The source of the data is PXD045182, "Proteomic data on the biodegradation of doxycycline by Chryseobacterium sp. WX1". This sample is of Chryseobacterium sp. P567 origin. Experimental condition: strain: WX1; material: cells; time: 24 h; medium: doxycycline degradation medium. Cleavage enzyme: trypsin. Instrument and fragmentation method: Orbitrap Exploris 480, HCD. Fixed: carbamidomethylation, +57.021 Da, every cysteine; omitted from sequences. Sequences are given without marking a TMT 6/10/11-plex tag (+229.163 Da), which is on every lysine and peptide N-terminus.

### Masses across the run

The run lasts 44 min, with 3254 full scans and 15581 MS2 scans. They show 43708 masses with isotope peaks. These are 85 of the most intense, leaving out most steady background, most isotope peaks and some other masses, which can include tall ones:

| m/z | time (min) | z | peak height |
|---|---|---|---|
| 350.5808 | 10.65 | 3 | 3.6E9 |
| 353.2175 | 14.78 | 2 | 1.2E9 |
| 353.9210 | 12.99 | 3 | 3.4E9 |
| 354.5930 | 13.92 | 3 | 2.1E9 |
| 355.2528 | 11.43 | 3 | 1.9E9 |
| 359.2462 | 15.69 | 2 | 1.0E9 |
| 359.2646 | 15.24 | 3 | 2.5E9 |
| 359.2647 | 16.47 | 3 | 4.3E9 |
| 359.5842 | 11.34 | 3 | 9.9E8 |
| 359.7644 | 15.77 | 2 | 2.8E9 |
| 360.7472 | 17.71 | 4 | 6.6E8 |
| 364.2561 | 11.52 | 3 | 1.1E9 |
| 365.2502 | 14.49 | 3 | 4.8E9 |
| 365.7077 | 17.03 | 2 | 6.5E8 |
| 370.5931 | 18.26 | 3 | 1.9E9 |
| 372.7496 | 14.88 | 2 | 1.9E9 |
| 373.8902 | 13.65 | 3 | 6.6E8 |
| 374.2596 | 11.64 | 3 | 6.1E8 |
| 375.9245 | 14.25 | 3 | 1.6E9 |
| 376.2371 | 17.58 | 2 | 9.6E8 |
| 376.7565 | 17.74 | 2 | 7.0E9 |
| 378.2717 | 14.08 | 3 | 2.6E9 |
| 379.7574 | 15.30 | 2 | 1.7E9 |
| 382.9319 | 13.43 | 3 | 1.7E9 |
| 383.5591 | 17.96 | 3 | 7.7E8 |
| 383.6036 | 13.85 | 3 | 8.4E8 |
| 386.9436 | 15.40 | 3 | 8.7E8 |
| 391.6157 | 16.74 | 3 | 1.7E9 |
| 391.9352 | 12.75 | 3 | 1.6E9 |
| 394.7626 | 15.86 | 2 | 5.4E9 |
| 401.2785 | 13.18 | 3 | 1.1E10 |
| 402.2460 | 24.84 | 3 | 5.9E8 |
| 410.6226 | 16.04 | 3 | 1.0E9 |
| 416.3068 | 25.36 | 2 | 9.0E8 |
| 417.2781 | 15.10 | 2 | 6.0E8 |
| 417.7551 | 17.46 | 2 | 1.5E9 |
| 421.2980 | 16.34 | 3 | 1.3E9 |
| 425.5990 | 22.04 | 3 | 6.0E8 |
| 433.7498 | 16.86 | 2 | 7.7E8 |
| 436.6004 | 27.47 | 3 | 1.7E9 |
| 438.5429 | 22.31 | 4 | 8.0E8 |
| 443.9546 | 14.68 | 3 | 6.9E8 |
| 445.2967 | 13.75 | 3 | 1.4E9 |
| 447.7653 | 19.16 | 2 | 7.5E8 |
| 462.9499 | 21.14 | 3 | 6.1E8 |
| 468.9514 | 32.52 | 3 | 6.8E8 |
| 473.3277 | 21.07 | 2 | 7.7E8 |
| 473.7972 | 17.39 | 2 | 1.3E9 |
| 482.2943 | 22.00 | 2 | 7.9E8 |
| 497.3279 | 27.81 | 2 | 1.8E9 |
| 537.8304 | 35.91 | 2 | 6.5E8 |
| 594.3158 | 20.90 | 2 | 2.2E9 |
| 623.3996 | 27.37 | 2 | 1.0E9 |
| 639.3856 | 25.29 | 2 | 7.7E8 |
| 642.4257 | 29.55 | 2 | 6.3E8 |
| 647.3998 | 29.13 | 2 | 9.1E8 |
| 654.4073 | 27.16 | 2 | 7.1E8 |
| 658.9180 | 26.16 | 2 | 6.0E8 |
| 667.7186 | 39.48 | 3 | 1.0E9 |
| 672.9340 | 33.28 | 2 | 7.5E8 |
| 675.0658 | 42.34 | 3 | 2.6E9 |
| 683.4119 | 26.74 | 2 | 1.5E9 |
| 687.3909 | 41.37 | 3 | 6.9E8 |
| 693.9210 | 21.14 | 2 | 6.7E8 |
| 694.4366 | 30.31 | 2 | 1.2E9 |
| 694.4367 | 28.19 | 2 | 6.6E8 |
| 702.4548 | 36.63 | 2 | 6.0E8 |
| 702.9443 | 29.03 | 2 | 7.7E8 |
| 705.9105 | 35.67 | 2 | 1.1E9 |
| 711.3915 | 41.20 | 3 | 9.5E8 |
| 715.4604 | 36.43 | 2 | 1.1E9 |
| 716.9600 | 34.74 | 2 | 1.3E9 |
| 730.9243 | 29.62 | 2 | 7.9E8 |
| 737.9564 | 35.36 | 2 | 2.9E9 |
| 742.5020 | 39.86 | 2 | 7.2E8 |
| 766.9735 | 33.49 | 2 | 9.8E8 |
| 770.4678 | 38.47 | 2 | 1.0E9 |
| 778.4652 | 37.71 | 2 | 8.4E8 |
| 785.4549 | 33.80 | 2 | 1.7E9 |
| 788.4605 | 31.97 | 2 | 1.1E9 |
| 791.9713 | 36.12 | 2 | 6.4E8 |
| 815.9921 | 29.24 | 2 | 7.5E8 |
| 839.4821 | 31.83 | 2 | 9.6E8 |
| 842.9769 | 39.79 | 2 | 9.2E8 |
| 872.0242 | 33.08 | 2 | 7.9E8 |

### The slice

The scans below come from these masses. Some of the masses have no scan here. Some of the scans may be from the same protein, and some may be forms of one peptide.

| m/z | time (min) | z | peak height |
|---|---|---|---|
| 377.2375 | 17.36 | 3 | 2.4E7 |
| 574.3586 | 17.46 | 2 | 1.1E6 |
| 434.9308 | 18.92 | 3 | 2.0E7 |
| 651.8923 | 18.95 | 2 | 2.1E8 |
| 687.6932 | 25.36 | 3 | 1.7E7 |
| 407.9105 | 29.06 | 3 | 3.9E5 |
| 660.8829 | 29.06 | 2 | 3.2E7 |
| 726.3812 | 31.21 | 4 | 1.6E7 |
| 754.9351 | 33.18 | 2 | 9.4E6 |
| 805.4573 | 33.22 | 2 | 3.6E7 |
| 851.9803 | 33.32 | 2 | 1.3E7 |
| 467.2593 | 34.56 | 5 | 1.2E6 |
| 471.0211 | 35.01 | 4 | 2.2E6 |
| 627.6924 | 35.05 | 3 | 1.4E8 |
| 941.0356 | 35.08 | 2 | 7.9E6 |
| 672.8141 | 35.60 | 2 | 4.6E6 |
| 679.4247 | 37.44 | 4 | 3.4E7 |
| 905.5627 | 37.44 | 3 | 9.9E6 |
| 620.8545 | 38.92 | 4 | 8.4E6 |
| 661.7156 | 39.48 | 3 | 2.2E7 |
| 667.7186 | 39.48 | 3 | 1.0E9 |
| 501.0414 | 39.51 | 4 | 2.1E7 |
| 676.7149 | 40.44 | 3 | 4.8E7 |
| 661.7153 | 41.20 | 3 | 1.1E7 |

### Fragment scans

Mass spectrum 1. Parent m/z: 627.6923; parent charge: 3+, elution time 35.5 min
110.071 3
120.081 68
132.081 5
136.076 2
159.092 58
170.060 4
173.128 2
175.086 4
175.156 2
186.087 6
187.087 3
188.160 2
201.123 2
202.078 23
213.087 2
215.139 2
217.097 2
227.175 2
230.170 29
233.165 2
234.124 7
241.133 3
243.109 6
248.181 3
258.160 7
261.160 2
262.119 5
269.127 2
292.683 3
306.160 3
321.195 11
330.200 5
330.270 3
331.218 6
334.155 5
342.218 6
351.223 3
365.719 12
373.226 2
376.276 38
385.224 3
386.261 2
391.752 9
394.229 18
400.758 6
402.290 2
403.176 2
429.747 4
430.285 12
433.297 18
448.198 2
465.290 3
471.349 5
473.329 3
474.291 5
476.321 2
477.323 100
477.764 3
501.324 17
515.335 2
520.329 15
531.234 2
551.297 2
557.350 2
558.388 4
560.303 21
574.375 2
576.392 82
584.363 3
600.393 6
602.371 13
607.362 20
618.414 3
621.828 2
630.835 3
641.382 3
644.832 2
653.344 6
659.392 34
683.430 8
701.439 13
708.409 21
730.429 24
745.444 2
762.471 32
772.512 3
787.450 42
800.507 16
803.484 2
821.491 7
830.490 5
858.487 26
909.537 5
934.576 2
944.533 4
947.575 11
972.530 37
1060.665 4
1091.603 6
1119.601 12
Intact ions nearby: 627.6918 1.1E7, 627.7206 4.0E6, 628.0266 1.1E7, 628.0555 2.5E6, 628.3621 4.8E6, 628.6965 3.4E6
Peptide: TVATGAGANFWVTK (confidence 99%)
From: OmpA family protein (EU348_11990, A0A411DNB2, Chryseobacterium indologenes)
Ions assigned:
y2: 477.323
y3: 576.392
F immonium: 120.081
W immonium: 159.092
b7: 787.450
y1: 376.276
b9: 972.530
b5: 659.392
y4: 762.471
whole tag: 230.170
b8: 858.487
b6: 730.429
b3: 501.324
b4: 602.371
b10: 1119.601
b2: 430.285
NF-CO internal: 234.124
GAN internal: 243.109
b1: 331.218
AN internal: 186.087
a10: 1091.603
a8: 830.490
NF internal: 262.119
FW internal: 334.155
y5: 909.537
a9: 944.533
b4-H2O: 584.363
FW-CO internal: 306.160
b5-H2O: 641.382
a3: 473.329
VT-CO internal: 173.128
NFW internal: 448.198
VT internal: 201.123
a4: 574.375
y4-NH3(2+): 373.226
y4-NH3: 745.444
a2: 402.290

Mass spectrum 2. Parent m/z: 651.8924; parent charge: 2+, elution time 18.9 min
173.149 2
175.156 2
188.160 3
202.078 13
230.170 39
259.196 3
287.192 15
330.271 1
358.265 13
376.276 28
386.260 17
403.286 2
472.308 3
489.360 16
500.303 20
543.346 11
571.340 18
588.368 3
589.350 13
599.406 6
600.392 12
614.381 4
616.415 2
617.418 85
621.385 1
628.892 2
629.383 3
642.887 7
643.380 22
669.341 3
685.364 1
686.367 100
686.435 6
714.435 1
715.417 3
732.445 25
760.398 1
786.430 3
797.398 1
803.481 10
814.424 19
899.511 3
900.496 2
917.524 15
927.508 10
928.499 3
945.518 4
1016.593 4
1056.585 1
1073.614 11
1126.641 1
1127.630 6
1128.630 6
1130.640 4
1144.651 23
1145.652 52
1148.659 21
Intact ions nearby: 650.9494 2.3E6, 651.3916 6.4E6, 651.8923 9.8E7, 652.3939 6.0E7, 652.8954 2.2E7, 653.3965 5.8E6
Peptide: GVNAN[Deamidated]QLK (confidence 99%)
From: OmpA family protein (EU348_11990, A0A411DNB2, Chryseobacterium indologenes)
Ions assigned:
b5: 686.367
y3: 617.418
whole tag: 230.170
y1: 376.276
y4: 732.445
precursor-NH3(2+): 643.380
b3: 500.303
b6: 814.424
b4: 571.340
b2: 386.260
y2: 489.360
y6: 917.524
b1: 287.192
a2: 358.265
y3-NH3: 600.392
a4: 543.346
b7: 927.508
y5: 803.481
precursor-H2O(2+): 642.887
y3-H2O: 599.406
y7: 1016.593
b5-NH3: 669.341
a3: 472.308
a7: 899.511
a1: 259.196
y4-NH3: 715.417
a6: 786.430
y6-NH3: 900.496
y4-H2O: 714.435
b6-NH3: 797.398

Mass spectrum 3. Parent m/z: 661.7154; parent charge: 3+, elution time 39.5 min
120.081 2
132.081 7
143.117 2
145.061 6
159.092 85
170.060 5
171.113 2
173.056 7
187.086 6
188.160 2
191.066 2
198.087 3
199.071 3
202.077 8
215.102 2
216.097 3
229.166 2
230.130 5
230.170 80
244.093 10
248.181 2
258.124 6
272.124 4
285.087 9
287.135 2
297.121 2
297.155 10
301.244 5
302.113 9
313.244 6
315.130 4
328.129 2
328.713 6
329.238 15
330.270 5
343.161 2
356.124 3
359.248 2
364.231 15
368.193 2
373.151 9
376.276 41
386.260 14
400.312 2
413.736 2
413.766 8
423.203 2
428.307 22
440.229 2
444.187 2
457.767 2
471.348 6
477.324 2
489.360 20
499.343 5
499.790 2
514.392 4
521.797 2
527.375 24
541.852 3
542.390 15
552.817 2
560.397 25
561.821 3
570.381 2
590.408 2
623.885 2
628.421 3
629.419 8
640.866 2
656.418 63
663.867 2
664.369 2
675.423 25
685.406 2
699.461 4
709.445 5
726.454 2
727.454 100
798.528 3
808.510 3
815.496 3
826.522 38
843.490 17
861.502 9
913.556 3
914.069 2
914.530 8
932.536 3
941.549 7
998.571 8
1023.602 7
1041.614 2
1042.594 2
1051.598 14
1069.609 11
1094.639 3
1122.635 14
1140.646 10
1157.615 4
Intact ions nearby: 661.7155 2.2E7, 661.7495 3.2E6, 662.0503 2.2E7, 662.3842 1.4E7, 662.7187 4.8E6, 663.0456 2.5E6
Peptide: VVVEAVN[Ammonia-loss]GAAWDALK (confidence 75%)
From: OmpA family protein (EU348_11990, A0A411DNB2, Chryseobacterium indologenes), if the peptide is right
Ions assigned:
b5: 727.454
W immonium: 159.092
whole tag: 230.170
b4: 656.418
y1: 376.276
b6: 826.522
y3: 560.397
y4: 675.423
b3: 527.375
b2: 428.307
y2: 489.360
y5-H2O: 843.490
y3-H2O: 542.390
b1: 329.238
b10: 1122.635
b9: 1051.598
WD internal: 302.113
AWD internal: 373.151
y5: 861.502
y6-H2O: 914.530
a9: 1023.602
AW internal: 258.124
y2-H2O: 471.348
a1: 301.244
AW-CO internal: 230.130
b5-H2O: 709.445
y9: 1157.615
a5: 699.461
a10: 1094.639
a4: 628.421
y6: 932.536
a6: 798.528
b6-H2O: 808.510
N[Ammonia-loss]GAA internal: 297.121
a2: 400.312
AV-CO internal: 143.117
y11(2+): 664.369
y1-NH3: 359.248
AAWD internal: 444.187
y8-H2O: 1042.594
y8-H2O(2+): 521.797
AV internal: 171.113
y6-H2O(2+): 457.767

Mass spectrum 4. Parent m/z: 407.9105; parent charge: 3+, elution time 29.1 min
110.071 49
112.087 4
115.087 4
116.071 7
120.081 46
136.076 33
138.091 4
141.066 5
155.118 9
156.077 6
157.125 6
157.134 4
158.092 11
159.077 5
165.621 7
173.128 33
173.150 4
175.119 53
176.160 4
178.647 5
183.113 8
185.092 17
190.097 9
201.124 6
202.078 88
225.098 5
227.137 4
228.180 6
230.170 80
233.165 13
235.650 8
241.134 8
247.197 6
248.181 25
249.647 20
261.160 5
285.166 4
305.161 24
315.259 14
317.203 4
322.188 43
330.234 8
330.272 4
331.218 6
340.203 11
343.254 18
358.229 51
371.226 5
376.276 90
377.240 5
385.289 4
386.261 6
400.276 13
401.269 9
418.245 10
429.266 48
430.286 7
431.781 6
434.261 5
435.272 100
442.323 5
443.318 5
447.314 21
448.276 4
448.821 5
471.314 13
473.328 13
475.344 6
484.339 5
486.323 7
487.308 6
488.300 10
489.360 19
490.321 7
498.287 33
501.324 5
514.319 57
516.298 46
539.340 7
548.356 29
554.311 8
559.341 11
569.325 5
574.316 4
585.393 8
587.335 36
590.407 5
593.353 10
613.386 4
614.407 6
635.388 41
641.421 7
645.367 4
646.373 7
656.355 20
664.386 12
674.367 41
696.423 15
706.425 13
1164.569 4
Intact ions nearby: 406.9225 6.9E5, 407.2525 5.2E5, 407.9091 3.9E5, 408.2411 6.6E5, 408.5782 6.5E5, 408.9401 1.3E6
Peptide: QASASILFR (confidence 99%)
From: OmpA family protein (EU348_11990, A0A411DNB2, Chryseobacterium indologenes)
Ions assigned:
y3: 435.272
whole tag: 230.170
y1: 175.119
b1: 358.229
b2: 429.266
b3: 516.298
F immonium: 120.081
y2: 322.188
y5: 635.388
b5: 674.367
b4: 587.335
SI-CO internal: 173.128
b3-H2O: 498.287
y4: 548.356
y2-NH3: 305.161
b5-H2O: 656.355
LF-CO internal: 233.165
y6: 706.425
y1-NH3: 158.092
a4: 559.341
a3: 488.300
y3-NH3: 418.245
a2: 401.269
a1: 330.234
SI-H2O internal: 183.113
a5: 646.373
SI internal: 201.124
LF internal: 261.160
b4-H2O: 569.325
AS internal: 159.077
AS-H2O internal: 141.066
R-NH3 immonium: 112.087

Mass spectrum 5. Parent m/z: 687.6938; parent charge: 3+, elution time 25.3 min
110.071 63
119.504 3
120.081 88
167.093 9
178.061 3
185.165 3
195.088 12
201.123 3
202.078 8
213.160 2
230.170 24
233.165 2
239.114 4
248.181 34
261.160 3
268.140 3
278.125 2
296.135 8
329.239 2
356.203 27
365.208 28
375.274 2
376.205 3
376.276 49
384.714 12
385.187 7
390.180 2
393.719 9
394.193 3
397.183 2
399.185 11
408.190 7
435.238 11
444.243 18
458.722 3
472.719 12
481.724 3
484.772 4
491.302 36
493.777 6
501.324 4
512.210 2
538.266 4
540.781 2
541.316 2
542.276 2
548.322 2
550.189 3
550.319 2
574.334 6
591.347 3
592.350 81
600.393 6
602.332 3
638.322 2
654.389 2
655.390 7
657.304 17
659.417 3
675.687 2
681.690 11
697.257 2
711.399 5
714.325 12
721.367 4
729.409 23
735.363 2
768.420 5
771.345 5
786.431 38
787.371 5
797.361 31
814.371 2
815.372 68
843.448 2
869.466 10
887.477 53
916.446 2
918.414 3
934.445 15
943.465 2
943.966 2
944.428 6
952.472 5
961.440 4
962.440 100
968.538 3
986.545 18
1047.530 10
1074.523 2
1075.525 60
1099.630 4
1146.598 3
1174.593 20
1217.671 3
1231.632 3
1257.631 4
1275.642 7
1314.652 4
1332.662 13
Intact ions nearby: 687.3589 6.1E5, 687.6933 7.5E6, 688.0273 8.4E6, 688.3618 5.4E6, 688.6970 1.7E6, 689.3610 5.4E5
Peptide: QSN[Ammonia-loss]DGTFLVTGHTDK (confidence 60%) or Q[Ammonia-loss]SNDGTFLVTGHTDK (confidence 15%)
Same sequence; the site is what is uncertain.
From: OmpA family protein (EU348_11990, A0A411DNB2, Chryseobacterium indologenes), if the peptide is right
Ions assigned, taking the likeliest candidate:
b7: 962.440
F immonium: 120.081
y3: 592.350
b6: 815.372
H immonium: 110.071
b8: 1075.525
y6: 887.477
y1: 376.276
y5: 786.431
y2: 491.302
b6-H2O: 797.361
y4(2+): 365.208
y4-H2O(2+): 356.203
whole tag: 230.170
y4: 729.409
b9: 1174.593
y7: 986.545
y6(2+): 444.243
b4: 657.304
a7: 934.445
b11: 1332.662
GH internal: 195.088
y5-H2O(2+): 384.714
b5: 714.325
precursor-H2O(3+): 681.690
y6-H2O(2+): 435.238
a8: 1047.530
y6-H2O: 869.466
GH-CO internal: 167.093
y5(2+): 393.719
TGH internal: 296.135
b10: 1275.642
y7(2+): 493.777
b7-H2O: 944.428
y3-H2O: 574.334
y5-H2O: 768.420
y4-H2O: 711.399
HT internal: 239.114
b11-H2O: 1314.652
y7-H2O(2+): 484.772
y8: 1099.630
b10-H2O: 1257.631
y7-H2O: 968.538
LV-CO internal: 185.165
a9: 1146.598
VT internal: 201.123
FL internal: 261.160
FL-CO internal: 233.165
b12(2+): 735.363
y8(2+): 550.319
TGHT internal: 397.183
LV internal: 213.160
TGH-H2O internal: 278.125
b3: 542.276
y8-H2O(2+): 541.316

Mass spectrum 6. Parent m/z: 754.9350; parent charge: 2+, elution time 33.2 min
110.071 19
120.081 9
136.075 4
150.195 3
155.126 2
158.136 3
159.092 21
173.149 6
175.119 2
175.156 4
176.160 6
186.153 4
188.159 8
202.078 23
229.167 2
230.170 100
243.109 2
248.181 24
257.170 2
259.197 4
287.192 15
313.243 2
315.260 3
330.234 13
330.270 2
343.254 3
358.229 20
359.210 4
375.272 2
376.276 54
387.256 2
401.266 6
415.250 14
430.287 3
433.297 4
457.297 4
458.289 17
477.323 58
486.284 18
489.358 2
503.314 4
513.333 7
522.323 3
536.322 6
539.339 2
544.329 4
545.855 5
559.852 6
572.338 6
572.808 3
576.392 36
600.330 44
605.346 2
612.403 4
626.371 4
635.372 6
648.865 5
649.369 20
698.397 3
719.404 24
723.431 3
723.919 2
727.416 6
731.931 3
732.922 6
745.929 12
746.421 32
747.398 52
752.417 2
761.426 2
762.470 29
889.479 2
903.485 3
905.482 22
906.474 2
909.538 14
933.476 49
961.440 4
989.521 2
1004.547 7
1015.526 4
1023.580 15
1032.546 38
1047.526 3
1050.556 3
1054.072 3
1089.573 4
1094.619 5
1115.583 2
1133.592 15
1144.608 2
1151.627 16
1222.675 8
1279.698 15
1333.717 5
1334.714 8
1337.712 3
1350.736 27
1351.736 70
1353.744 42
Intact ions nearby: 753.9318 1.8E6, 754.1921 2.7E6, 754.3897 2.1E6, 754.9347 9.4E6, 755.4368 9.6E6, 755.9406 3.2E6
Against scan 1, the neutral mass is about 372.20 Da lighter. Shared peaks include that scan's y1, y2, y3, y4 and y5. Moved by the same mass: scan 1's b5 to 287.192 (b1 here), b6 to 358.229 (b2 here), b7 to 415.250 (b3 here), b8 to 486.284 (b4 here), b9 to 600.330 (b5 here).
Peptide: GAGANFWVTK (confidence 99%)
From: OmpA family protein (EU348_11990, A0A411DNB2, Chryseobacterium indologenes)
Ions assigned:
whole tag: 230.170
y2: 477.323
y1: 376.276
b6: 747.398
b7: 933.476
b5: 600.330
b8: 1032.546
y3: 576.392
precursor-NH3(2+): 746.421
y4: 762.470
a6: 719.404
a7: 905.482
W immonium: 159.092
b2: 358.229
b4: 486.284
a4: 458.289
b1: 287.192
y6: 1023.580
b9: 1133.592
b3: 415.250
y5: 909.538
a2: 330.234
precursor-H2O(2+): 745.929
F immonium: 120.081
y9: 1222.675
a8: 1004.547
a5: 572.338
y7: 1094.619
a1: 259.197
b8-NH3: 1015.526
b9-H2O: 1115.583
a3: 387.256
GAN internal: 243.109

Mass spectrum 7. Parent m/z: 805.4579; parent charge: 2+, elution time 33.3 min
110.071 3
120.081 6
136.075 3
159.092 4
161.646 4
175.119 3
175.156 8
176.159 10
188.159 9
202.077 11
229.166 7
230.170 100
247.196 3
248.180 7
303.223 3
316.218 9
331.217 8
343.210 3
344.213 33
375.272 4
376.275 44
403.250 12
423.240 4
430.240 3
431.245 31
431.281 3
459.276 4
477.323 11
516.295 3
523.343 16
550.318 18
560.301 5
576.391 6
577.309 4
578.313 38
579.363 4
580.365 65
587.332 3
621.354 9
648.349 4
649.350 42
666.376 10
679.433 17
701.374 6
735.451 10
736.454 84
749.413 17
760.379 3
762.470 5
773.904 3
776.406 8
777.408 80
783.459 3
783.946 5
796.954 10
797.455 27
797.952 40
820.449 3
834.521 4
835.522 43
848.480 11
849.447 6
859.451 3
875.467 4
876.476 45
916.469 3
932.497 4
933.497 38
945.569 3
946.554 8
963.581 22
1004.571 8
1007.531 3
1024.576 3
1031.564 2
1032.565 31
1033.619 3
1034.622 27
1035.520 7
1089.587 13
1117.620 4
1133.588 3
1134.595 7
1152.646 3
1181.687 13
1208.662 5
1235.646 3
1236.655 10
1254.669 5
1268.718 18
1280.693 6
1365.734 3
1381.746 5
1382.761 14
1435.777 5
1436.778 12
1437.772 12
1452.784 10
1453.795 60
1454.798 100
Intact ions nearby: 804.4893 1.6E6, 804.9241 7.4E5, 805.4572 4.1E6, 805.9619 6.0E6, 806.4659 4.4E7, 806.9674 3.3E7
Relative to scan 6, the neutral mass is about 101.05 Da heavier. The peaks in common include that scan's y1, y2, y3 and y4. Shifted by that mass: that scan's b2 to 459.276 (b3 here), b3 to 516.295 (b4 here), b4 to 587.332 (b5 here), b5 to 701.374 (b6 here), b8 to 1133.588 (b9 here).
Peptide: TGAGANFWVTK (confidence 90%)
From: OmpA family protein (EU348_11990, A0A411DNB2, Chryseobacterium indologenes)
Ions assigned:
whole tag: 230.170
y1: 376.275
y2: 477.323
b1: 331.217
F immonium: 120.081
b6: 701.374
y3: 576.391
y4: 762.470
W immonium: 159.092
b3: 459.276
b4: 516.295
b9: 1133.588
a1: 303.223
a3: 431.281
b5: 587.332

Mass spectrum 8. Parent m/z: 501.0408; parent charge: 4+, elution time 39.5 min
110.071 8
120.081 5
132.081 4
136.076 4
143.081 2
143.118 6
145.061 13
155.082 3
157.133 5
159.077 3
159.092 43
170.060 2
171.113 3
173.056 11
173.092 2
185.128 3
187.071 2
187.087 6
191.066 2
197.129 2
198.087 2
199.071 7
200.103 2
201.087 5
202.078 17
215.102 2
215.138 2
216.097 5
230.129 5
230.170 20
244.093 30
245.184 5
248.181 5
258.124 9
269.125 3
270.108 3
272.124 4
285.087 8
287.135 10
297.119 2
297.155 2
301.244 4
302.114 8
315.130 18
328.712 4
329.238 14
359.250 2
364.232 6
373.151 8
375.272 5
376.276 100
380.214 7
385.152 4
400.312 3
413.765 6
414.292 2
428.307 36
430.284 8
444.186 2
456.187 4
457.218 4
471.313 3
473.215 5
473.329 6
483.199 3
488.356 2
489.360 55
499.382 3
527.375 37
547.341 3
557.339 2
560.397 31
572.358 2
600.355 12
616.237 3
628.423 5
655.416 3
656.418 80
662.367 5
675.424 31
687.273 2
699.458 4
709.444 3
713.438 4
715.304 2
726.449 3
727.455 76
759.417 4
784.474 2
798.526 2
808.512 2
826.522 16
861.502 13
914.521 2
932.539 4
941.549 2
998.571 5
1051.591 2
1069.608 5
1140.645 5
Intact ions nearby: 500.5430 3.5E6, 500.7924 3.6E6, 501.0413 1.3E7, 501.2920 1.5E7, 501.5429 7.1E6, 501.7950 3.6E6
Peptide: VVVEAVN[Deamidated]GAAWDALK (confidence 98%)
From: OmpA family protein (EU348_11990, A0A411DNB2, Chryseobacterium indologenes)
Ions assigned:
y1: 376.276
b4: 656.418
b5: 727.455
y2: 489.360
W immonium: 159.092
b3: 527.375
b2: 428.307
y4: 675.424
y3: 560.397
N[Deamidated]GA internal: 244.093
whole tag: 230.170
N[Deamidated]GAA internal: 315.130
b6: 826.522
b1: 329.238
y5: 861.502
N[Deamidated]G-CO internal: 145.061
N[Deamidated]G internal: 173.056
AW internal: 258.124
WD internal: 302.114
AWD internal: 373.151
AV-CO internal: 143.118
y2(2+): 245.184
b9: 1069.608
a4: 628.423
b8: 998.571
AL-CO internal: 157.133
AW-CO internal: 230.129
EA internal: 201.087
b10: 1140.645
a1: 301.244
a5: 699.458
y6: 932.539
VN[Deamidated]G internal: 272.124
AV internal: 171.113
a3: 499.382
b5-H2O: 709.444
DA-CO internal: 159.077
AL internal: 185.128
a2: 400.312
AA internal: 143.081
VN[Deamidated] internal: 215.102
b6-H2O: 808.512
DA internal: 187.071
GAA internal: 200.103
AAWD internal: 444.186
y6-H2O: 914.521
b7: 941.549
a6: 798.526
b9-H2O: 1051.591
y1-NH3: 359.250
EA-CO internal: 173.092

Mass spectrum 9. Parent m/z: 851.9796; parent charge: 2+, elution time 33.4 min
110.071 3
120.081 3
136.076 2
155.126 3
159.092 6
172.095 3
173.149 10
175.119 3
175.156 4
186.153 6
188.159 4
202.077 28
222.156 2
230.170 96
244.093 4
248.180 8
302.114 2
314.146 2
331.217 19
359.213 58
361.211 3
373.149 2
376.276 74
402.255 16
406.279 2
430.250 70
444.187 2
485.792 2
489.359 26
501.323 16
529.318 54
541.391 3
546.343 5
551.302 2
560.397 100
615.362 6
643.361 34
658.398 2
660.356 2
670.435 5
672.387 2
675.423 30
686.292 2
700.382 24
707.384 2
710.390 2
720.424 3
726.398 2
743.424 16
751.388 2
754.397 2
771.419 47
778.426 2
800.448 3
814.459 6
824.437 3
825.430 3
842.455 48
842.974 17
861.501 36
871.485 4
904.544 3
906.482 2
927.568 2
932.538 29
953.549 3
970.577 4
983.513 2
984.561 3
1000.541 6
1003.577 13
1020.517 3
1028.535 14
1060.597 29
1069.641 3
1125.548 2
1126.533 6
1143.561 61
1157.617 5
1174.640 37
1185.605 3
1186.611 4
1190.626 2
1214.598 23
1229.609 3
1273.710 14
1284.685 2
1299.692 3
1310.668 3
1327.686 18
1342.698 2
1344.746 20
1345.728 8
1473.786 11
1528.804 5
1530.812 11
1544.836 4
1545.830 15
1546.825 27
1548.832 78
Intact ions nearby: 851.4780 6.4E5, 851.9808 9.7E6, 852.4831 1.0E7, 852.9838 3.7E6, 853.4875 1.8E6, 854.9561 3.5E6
Against scan 8, the neutral mass is about 298.19 Da lighter. Shared peaks include that scan's y1, y2, y3, y4, y5 and y6. Shifted by that mass: scan 8's b7 to 643.361 (b4 here), b8 to 700.382 (b5 here), b9 to 771.419 (b6 here), b10 to 842.455 (b7 here).
Peptide: EAVNGAAWDALK (confidence 99%)
From: OmpA family protein (EU348_11990, A0A411DNB2, Chryseobacterium indologenes)
Ions assigned:
y3: 560.397
whole tag: 230.170
y1: 376.276
b2: 430.250
b9: 1143.561
b1: 359.213
b3: 529.318
b7: 842.455
b6: 771.419
y9: 1174.640
y5: 861.501
b4: 643.361
y4: 675.423
y6: 932.538
y8: 1060.597
y2: 489.359
b5: 700.382
b10: 1214.598
y11: 1344.746
a1: 331.217
b11: 1327.686
precursor-H2O(2+): 842.974
a2: 402.255
a6: 743.424
a3: 501.323
b8: 1028.535
y10: 1273.710
y7: 1003.577
W immonium: 159.092
b9-NH3: 1126.533
a8: 1000.541
a7: 814.459
a4: 615.362
y9-NH3: 1157.617
a10: 1186.611
a11: 1299.692
b11-NH3: 1310.668
b7-NH3: 825.430
AAWD internal: 444.187
AWD internal: 373.149
NGAA internal: 314.146
a5: 672.387
b6-NH3: 754.397
WD internal: 302.114
y4-NH3: 658.398
b9-H2O: 1125.548

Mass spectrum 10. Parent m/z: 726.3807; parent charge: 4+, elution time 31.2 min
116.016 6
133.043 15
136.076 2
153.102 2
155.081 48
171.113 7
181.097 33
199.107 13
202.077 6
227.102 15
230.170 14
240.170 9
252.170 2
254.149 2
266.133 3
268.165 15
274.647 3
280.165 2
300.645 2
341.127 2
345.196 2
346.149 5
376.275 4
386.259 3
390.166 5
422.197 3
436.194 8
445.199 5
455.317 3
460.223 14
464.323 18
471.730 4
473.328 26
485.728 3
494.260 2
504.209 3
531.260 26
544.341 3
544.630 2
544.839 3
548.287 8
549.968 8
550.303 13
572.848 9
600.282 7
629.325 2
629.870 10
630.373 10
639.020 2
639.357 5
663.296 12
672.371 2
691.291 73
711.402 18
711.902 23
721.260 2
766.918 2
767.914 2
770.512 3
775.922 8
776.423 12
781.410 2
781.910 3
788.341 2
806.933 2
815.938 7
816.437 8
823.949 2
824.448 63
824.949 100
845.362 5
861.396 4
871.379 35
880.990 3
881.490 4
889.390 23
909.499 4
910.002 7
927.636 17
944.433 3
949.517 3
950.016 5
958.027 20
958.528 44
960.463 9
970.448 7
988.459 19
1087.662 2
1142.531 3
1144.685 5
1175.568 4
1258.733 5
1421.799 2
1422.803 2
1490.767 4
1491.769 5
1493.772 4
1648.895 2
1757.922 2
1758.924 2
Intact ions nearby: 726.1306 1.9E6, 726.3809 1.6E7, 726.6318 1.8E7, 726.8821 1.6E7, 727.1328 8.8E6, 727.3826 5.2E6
Peptide: DDACPTVPGLPEYNGCPKPK (confidence 99%)
From: OmpA family protein (EU348_11990, A0A411DNB2, Chryseobacterium indologenes)
Ions assigned:
y10(2+)+i: 824.949
b4: 691.291
y10(2+): 824.448
PG internal: 155.081
y13(2+)+i: 958.528
b6-H2O: 871.379
PT-H2O internal: 181.097
y2: 473.328
b3: 531.260
y8(2+)+i: 711.902
b6: 889.390
y13(2+): 958.027
b7: 988.459
y8(2+): 711.402
y4(2+): 464.323
y4: 927.636
PE internal: 227.102
PGL internal: 268.165
C(cam) immonium: 133.043
b2: 460.223
whole tag: 230.170
PT internal: 199.107
y10(3+)+i: 550.303
y9(2+)+i: 776.423
a4: 663.296
y7(2+)+i: 630.373
y7(2+): 629.870
y6(2+): 572.848
a7: 960.463
y10-NH3(2+)+i: 816.437
y9(2+): 775.922
y10(3+): 549.968
y12(2+)+i: 910.002
y10-NH3(2+): 815.938
GL internal: 171.113
b7-H2O: 970.448
y6: 1144.685
PEY internal: 390.166
y13(3+)+i: 639.357
y13-NH3(2+)+i: 950.016
y7: 1258.733
y11(2+)+i: 881.490
a6: 861.396
y12(2+): 909.499
y1: 376.275
y11(2+): 880.990
y13-NH3(2+): 949.517
y5(2+)+i: 544.839
b9: 1142.531
y5(2+): 544.341
y2-H2O: 455.317
PEYN internal: 504.209
PEYNGC internal: 721.260
y13(3+): 639.020
PGLPE internal: 494.260
y8+i: 1422.803
y5: 1087.662
b1: 345.196
Y immonium: 136.076
y8: 1421.799
b5: 788.341
GCPK internal: 672.371
VPG internal: 254.149
y9-H2O(2+): 766.918

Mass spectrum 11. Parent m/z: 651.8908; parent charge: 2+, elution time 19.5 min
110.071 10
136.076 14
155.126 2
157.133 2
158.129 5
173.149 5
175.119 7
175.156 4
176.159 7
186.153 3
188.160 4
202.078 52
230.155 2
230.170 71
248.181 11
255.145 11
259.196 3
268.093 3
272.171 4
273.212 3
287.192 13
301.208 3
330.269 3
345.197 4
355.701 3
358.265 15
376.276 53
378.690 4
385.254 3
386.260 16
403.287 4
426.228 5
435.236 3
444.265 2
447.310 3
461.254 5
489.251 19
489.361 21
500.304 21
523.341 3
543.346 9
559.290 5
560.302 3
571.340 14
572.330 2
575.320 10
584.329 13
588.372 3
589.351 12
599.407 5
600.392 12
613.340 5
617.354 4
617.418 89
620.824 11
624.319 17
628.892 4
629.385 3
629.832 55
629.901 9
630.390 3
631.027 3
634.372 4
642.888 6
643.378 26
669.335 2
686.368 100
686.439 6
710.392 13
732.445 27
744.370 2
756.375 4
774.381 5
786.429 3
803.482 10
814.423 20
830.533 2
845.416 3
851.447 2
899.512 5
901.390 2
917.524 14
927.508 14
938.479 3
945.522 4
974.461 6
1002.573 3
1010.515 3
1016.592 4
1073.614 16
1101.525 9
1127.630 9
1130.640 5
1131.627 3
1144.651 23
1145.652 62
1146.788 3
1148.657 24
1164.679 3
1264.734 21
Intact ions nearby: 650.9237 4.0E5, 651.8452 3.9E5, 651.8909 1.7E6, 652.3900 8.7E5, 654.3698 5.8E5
The same precursor as scan 2. Recurring here: scan 2's b7, y1, y2, y3, y4, y5, y6 and y7.
Peptide: GVNAN[Deamidated]QLK (confidence 99%)
From: OmpA family protein (EU348_11990, A0A411DNB2, Chryseobacterium indologenes)
Ions assigned:
b5: 686.368
y3: 617.418
whole tag: 230.170
y1: 376.276
y4: 732.445
precursor-NH3(2+): 643.378
b3: 500.304
y2: 489.361
b6: 814.423
b2: 386.260
a2: 358.265
b4: 571.340
y6: 917.524
b7: 927.508
b1: 287.192
y3-NH3: 600.392
y5: 803.482
a4: 543.346
precursor-H2O(2+): 642.888
a7: 899.512
y3-H2O: 599.407
y7: 1016.592
a6: 786.429
a1: 259.196
b5-NH3: 669.335

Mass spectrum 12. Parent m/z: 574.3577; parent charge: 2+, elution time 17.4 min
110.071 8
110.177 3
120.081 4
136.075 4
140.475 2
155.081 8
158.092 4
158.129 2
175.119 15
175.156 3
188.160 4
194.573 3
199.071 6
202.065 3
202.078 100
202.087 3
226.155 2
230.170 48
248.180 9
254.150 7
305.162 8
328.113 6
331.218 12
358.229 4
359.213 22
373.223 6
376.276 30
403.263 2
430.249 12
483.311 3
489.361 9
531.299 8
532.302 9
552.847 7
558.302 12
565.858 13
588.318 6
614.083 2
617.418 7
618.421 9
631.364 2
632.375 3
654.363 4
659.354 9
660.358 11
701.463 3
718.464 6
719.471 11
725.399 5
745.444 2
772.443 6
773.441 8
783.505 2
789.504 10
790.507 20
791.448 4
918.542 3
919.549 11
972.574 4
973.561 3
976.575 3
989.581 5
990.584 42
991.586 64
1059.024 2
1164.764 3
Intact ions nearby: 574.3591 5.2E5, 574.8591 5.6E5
Peptide: EATGALK (confidence 98%)
From: OmpA family protein (EU348_11990, A0A411DNB2, Chryseobacterium indologenes)
Ions assigned:
whole tag: 230.170
y1: 376.276
b1: 359.213
a1: 331.218
b2: 430.249
y6: 789.504
y2: 489.361
b5: 659.354
b3: 531.299
y4: 617.418
b6: 772.443
b4: 588.318
y5: 718.464
a5: 631.364

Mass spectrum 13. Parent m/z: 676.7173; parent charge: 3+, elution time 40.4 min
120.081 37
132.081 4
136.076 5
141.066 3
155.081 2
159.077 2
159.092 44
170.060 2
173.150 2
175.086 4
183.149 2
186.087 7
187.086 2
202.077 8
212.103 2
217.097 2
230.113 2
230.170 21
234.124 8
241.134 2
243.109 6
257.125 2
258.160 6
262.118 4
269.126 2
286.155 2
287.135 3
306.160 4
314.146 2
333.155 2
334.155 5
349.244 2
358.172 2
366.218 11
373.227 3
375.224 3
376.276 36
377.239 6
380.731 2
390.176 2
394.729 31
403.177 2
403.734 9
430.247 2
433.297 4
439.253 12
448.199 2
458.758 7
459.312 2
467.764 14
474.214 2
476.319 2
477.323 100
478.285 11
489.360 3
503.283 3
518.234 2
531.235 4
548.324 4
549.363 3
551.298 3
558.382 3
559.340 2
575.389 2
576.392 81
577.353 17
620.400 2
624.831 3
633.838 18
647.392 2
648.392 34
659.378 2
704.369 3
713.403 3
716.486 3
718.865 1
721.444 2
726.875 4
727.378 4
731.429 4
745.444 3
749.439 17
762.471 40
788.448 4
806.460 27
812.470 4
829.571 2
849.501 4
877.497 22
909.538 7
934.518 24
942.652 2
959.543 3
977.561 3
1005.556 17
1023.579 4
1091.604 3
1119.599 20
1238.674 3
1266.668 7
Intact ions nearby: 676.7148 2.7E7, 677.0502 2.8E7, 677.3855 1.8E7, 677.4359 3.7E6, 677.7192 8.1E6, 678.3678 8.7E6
Relative to scan 1, the neutral mass is about 147.08 Da heavier. Shared peaks include scan 1's y1, y2, y3, y4 and y5. Shifted by that mass: scan 1's b1 to 478.285 (b2 here), b2 to 577.353 (b3 here), b3 to 648.392 (b4 here), b4 to 749.439 (b5 here), b5 to 806.460 (b6 here).
Peptide: FTVATGAGANFWVTK (confidence 99%)
From: OmpA family protein (EU348_11990, A0A411DNB2, Chryseobacterium indologenes)
Ions assigned:
y2: 477.323
y3: 576.392
W immonium: 159.092
y4: 762.471
F immonium: 120.081
y1: 376.276
b4: 648.392
b6: 806.460
b8: 934.518
b7: 877.497
whole tag: 230.170
b10: 1119.599
b5: 749.439
b3: 577.353
b9: 1005.556
b2: 478.285
NF-CO internal: 234.124
AN internal: 186.087
y5: 909.538
b11: 1266.668
b1: 377.239
WV-CO internal: 258.160
GAN internal: 243.109
FW internal: 334.155
b5-H2O: 731.429
NF internal: 262.118
a7: 849.501
b6-H2O: 788.448
y6: 1023.579
FW-CO internal: 306.160
TGAG internal: 287.135
a9: 977.561
a10: 1091.604
a3: 549.363
y3-H2O: 558.382
y4-NH3: 745.444
a11: 1238.674
TG-H2O internal: 141.066
y4-NH3(2+): 373.227
GANF internal: 390.176
NFW internal: 448.199
b3-H2O: 559.340
y2-H2O: 459.312
WV internal: 286.155
ATG-H2O internal: 212.103
TG internal: 159.077
GAGA internal: 257.125
a1: 349.244
a5: 721.444
ANF internal: 333.155
AGAN internal: 314.146
ATG internal: 230.113
a4: 620.400

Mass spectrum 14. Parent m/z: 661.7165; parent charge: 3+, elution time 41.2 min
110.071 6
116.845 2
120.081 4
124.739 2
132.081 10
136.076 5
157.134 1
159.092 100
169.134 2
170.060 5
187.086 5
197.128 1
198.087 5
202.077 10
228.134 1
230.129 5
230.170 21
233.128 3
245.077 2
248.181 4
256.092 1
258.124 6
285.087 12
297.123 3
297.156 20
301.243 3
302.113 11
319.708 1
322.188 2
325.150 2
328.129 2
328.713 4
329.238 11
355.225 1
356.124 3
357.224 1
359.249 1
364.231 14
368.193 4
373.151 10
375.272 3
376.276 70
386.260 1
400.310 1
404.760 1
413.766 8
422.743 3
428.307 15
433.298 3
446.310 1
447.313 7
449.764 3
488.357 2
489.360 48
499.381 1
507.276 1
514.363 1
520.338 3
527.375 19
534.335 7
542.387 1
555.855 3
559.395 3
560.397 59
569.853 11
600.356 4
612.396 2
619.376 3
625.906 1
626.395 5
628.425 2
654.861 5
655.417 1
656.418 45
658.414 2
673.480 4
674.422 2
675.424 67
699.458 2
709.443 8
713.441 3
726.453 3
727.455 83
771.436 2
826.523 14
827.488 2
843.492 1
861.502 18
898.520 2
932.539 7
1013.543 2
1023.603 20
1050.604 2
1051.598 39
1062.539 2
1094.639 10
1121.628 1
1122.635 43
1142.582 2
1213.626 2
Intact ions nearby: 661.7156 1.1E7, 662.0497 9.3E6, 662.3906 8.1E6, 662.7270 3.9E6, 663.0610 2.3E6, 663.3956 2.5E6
Compared with scan 8, this peptide measures about 18.01 Da lighter. Shared peaks include scan 8's b5, b6, y1, y2, y3, y4, y5 and y6. Shifted by that mass: scan 8's b9 to 1051.598, b10 to 1122.635.
Peptide: VVVEAVN[Ammonia-loss]GAAWDALK (confidence 70%)
From: OmpA family protein (EU348_11990, A0A411DNB2, Chryseobacterium indologenes), if the peptide is right
Ions assigned:
W immonium: 159.092
b5: 727.455
y1: 376.276
y4: 675.424
y3: 560.397
y2: 489.360
b4: 656.418
b10: 1122.635
b9: 1051.598
whole tag: 230.170
a9: 1023.603
b3: 527.375
y5: 861.502
b2: 428.307
b6: 826.523
b1: 329.238
WD internal: 302.113
AWD internal: 373.151
a10: 1094.639
b5-H2O: 709.443
y6: 932.539
AW internal: 258.124
AW-CO internal: 230.129
y5-NH3(2+): 422.743
a1: 301.243
a4: 628.425
a5: 699.458
AVN[Ammonia-loss]G internal: 325.150
y3-H2O: 542.387
y1-NH3: 359.249
y5-H2O: 843.492
a3: 499.381
a2: 400.310

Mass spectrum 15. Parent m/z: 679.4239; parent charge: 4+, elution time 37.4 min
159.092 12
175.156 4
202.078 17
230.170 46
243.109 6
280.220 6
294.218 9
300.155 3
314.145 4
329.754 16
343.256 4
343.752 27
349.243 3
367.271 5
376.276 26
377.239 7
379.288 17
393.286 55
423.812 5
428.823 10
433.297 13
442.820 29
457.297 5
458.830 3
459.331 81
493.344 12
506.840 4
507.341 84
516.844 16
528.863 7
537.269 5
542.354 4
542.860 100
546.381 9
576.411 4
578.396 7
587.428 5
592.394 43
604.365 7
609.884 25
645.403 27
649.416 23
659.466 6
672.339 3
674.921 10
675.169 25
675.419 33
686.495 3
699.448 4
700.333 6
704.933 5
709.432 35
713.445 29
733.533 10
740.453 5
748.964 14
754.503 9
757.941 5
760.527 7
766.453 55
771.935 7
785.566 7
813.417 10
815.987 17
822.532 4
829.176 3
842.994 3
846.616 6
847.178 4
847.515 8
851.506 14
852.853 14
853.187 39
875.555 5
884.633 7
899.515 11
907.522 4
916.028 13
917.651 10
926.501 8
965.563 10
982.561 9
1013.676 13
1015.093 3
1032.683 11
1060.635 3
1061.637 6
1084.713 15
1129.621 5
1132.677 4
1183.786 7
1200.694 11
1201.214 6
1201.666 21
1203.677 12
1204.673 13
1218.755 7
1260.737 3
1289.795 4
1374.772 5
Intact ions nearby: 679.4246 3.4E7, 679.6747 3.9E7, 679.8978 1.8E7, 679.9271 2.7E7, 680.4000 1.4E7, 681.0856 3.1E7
Peptide: KVVVEAVNGAAWDALKK (confidence 99%)
From: OmpA family protein (EU348_11990, A0A411DNB2, Chryseobacterium indologenes)
Ions assigned:
b6(2+): 542.860
b5(2+): 507.341
y4(2+): 459.331
y10(2+): 766.453
b3(2+): 393.286
whole tag: 230.170
b7(2+): 592.394
y9(2+): 709.432
precursor-NH3(4+)+i: 675.419
b4(2+): 442.820
b10(2+): 713.445
y7(2+): 645.403
b2(2+): 343.752
y1: 376.276
precursor-NH3(4+): 675.169
y6(2+): 609.884
b8(2+): 649.416
y11(2+): 815.987
y5(2+): 516.844
b6: 1084.713
b11(2+): 748.964
y12(2+): 851.506
y13(2+): 916.028
b5: 1013.676
W immonium: 159.092
y5: 1032.683
b13(2+): 899.515
y2: 733.533
y14(2+): 965.563
precursor-H2O(4+): 674.921
y4: 917.651
b1(2+): 294.218
b7: 1183.786
b4: 884.633
y6: 1218.755
b3: 785.566
y3: 846.616
NGA internal: 243.109
y3(2+): 423.812
y2(2+): 367.271
b10-NH3(2+): 704.933
b1: 587.428
b11-NH3(2+): 740.453
y10-NH3(2+): 757.941
y13-NH3(2+): 907.522
y7: 1289.795
NGAA internal: 314.145
b2: 686.495
VEA internal: 300.155
y15(2+): 1015.093
y12-NH3(2+): 842.994

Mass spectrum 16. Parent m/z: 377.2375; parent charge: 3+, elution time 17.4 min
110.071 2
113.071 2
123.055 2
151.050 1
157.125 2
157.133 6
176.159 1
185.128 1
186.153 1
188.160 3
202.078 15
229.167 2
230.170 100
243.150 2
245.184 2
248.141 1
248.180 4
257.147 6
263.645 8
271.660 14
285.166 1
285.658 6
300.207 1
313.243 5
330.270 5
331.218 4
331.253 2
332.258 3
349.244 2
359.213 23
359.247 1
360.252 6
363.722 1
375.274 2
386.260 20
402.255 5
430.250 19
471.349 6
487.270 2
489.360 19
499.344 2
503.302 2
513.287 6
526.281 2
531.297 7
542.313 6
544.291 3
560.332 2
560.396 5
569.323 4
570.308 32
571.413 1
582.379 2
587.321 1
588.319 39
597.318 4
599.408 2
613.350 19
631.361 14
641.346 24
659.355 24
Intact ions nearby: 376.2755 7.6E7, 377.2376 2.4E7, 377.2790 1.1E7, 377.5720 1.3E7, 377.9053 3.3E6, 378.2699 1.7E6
Peptide: unknown

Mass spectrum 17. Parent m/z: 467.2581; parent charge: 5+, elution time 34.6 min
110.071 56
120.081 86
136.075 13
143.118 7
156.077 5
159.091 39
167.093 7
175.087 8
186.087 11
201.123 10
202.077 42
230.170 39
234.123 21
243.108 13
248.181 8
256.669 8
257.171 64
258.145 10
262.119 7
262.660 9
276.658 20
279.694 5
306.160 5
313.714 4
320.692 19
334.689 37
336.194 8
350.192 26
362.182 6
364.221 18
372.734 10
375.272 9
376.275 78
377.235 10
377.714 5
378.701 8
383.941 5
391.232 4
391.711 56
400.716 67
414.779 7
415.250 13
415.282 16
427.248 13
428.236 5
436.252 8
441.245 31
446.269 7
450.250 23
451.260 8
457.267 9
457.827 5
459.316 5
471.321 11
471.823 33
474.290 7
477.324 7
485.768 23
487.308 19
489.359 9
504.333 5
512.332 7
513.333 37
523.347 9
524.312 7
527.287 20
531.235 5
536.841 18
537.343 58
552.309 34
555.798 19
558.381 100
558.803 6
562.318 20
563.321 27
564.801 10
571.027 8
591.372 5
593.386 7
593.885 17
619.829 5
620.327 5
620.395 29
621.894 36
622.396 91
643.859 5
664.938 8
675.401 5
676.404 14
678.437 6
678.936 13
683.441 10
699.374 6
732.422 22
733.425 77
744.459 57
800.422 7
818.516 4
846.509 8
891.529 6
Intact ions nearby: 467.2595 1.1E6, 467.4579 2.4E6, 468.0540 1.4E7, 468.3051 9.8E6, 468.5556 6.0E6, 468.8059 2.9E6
Peptide: ANHFTVATGAGANFWVT[Dehydrated]K (confidence 85%)
From: OmpA family protein (EU348_11990, A0A411DNB2, Chryseobacterium indologenes)
Ions assigned:
y3: 558.381
F immonium: 120.081
y1: 376.275
b5(2+): 400.716
y4: 744.459
H immonium: 110.071
b5-H2O(2+): 391.711
whole tag: 230.170
W immonium: 159.091
b3: 552.309
b6-H2O(2+): 441.245
b4(2+): 350.192
b7(2+): 485.768
b6(2+): 450.250
NF-CO internal: 234.123
b3(2+): 276.658
b8-H2O(2+): 527.287
b9-H2O(2+): 555.798
y4-NH3(2+): 364.221
b2: 415.250
GAN internal: 243.108
AN internal: 186.087
b9(2+): 564.801
TV internal: 201.123
y4(2+): 372.734
b5: 800.422
y5(2+): 446.269
NF internal: 262.119
a3: 524.312
y5: 891.529
b4: 699.374
y8-NH3(2+): 558.803
y2: 459.316
b11-H2O(2+)+i: 620.327
b11-H2O(2+): 619.829
y3(2+): 279.694

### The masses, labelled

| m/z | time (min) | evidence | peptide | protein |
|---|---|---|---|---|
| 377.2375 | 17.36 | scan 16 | unlabelled | - |
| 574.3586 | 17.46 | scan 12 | EATGALK | OmpA family protein (A0A411DNB2) |
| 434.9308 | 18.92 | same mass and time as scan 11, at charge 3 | GVNAN[Deamidated]QLK | OmpA family protein (A0A411DNB2) |
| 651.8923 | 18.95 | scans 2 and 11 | GVNAN[Deamidated]QLK | OmpA family protein (A0A411DNB2) |
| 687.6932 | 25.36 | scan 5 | QSN[Ammonia-loss]DGTFLVTGHTDK (uncertain) | OmpA family protein (A0A411DNB2), if the peptide is right |
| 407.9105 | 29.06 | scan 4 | QASASILFR | OmpA family protein (A0A411DNB2) |
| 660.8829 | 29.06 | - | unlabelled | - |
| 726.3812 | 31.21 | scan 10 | DDACPTVPGLPEYNGCPKPK | OmpA family protein (A0A411DNB2) |
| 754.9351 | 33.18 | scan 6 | GAGANFWVTK | OmpA family protein (A0A411DNB2) |
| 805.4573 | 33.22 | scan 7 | TGAGANFWVTK | OmpA family protein (A0A411DNB2) |
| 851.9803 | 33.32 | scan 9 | EAVNGAAWDALK | OmpA family protein (A0A411DNB2) |
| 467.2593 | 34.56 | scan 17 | ANHFTVATGAGANFWVT[Dehydrated]K | OmpA family protein (A0A411DNB2) |
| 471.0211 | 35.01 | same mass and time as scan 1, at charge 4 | TVATGAGANFWVTK | OmpA family protein (A0A411DNB2) |
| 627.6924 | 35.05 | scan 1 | TVATGAGANFWVTK | OmpA family protein (A0A411DNB2) |
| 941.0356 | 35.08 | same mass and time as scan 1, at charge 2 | TVATGAGANFWVTK | OmpA family protein (A0A411DNB2) |
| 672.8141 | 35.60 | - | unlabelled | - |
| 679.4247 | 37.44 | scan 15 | KVVVEAVNGAAWDALKK | OmpA family protein (A0A411DNB2) |
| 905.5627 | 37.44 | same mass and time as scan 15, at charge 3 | KVVVEAVNGAAWDALKK | OmpA family protein (A0A411DNB2) |
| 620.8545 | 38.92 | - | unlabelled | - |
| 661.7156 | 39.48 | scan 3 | VVVEAVN[Ammonia-loss]GAAWDALK (uncertain) | OmpA family protein (A0A411DNB2), if the peptide is right |
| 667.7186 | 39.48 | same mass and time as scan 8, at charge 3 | VVVEAVN[Deamidated]GAAWDALK | OmpA family protein (A0A411DNB2) |
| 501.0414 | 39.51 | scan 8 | VVVEAVN[Deamidated]GAAWDALK | OmpA family protein (A0A411DNB2) |
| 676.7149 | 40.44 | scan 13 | FTVATGAGANFWVTK | OmpA family protein (A0A411DNB2) |
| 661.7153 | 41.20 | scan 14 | VVVEAVN[Ammonia-loss]GAAWDALK (uncertain) | OmpA family protein (A0A411DNB2), if the peptide is right |

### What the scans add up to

- Scans 1, 2, 4, 6, 7, 8, 9, 10, 11, 12, 13, 15 and 17: 12 peptides of OmpA family protein (EU348_11990, A0A411DNB2, Chryseobacterium indologenes). These scans cover residues 176-193, 218-226, 326-345, 351-357, 425-432 and 457-473 of its 503 residues. Scans 3, 5 and 14 may belong here too.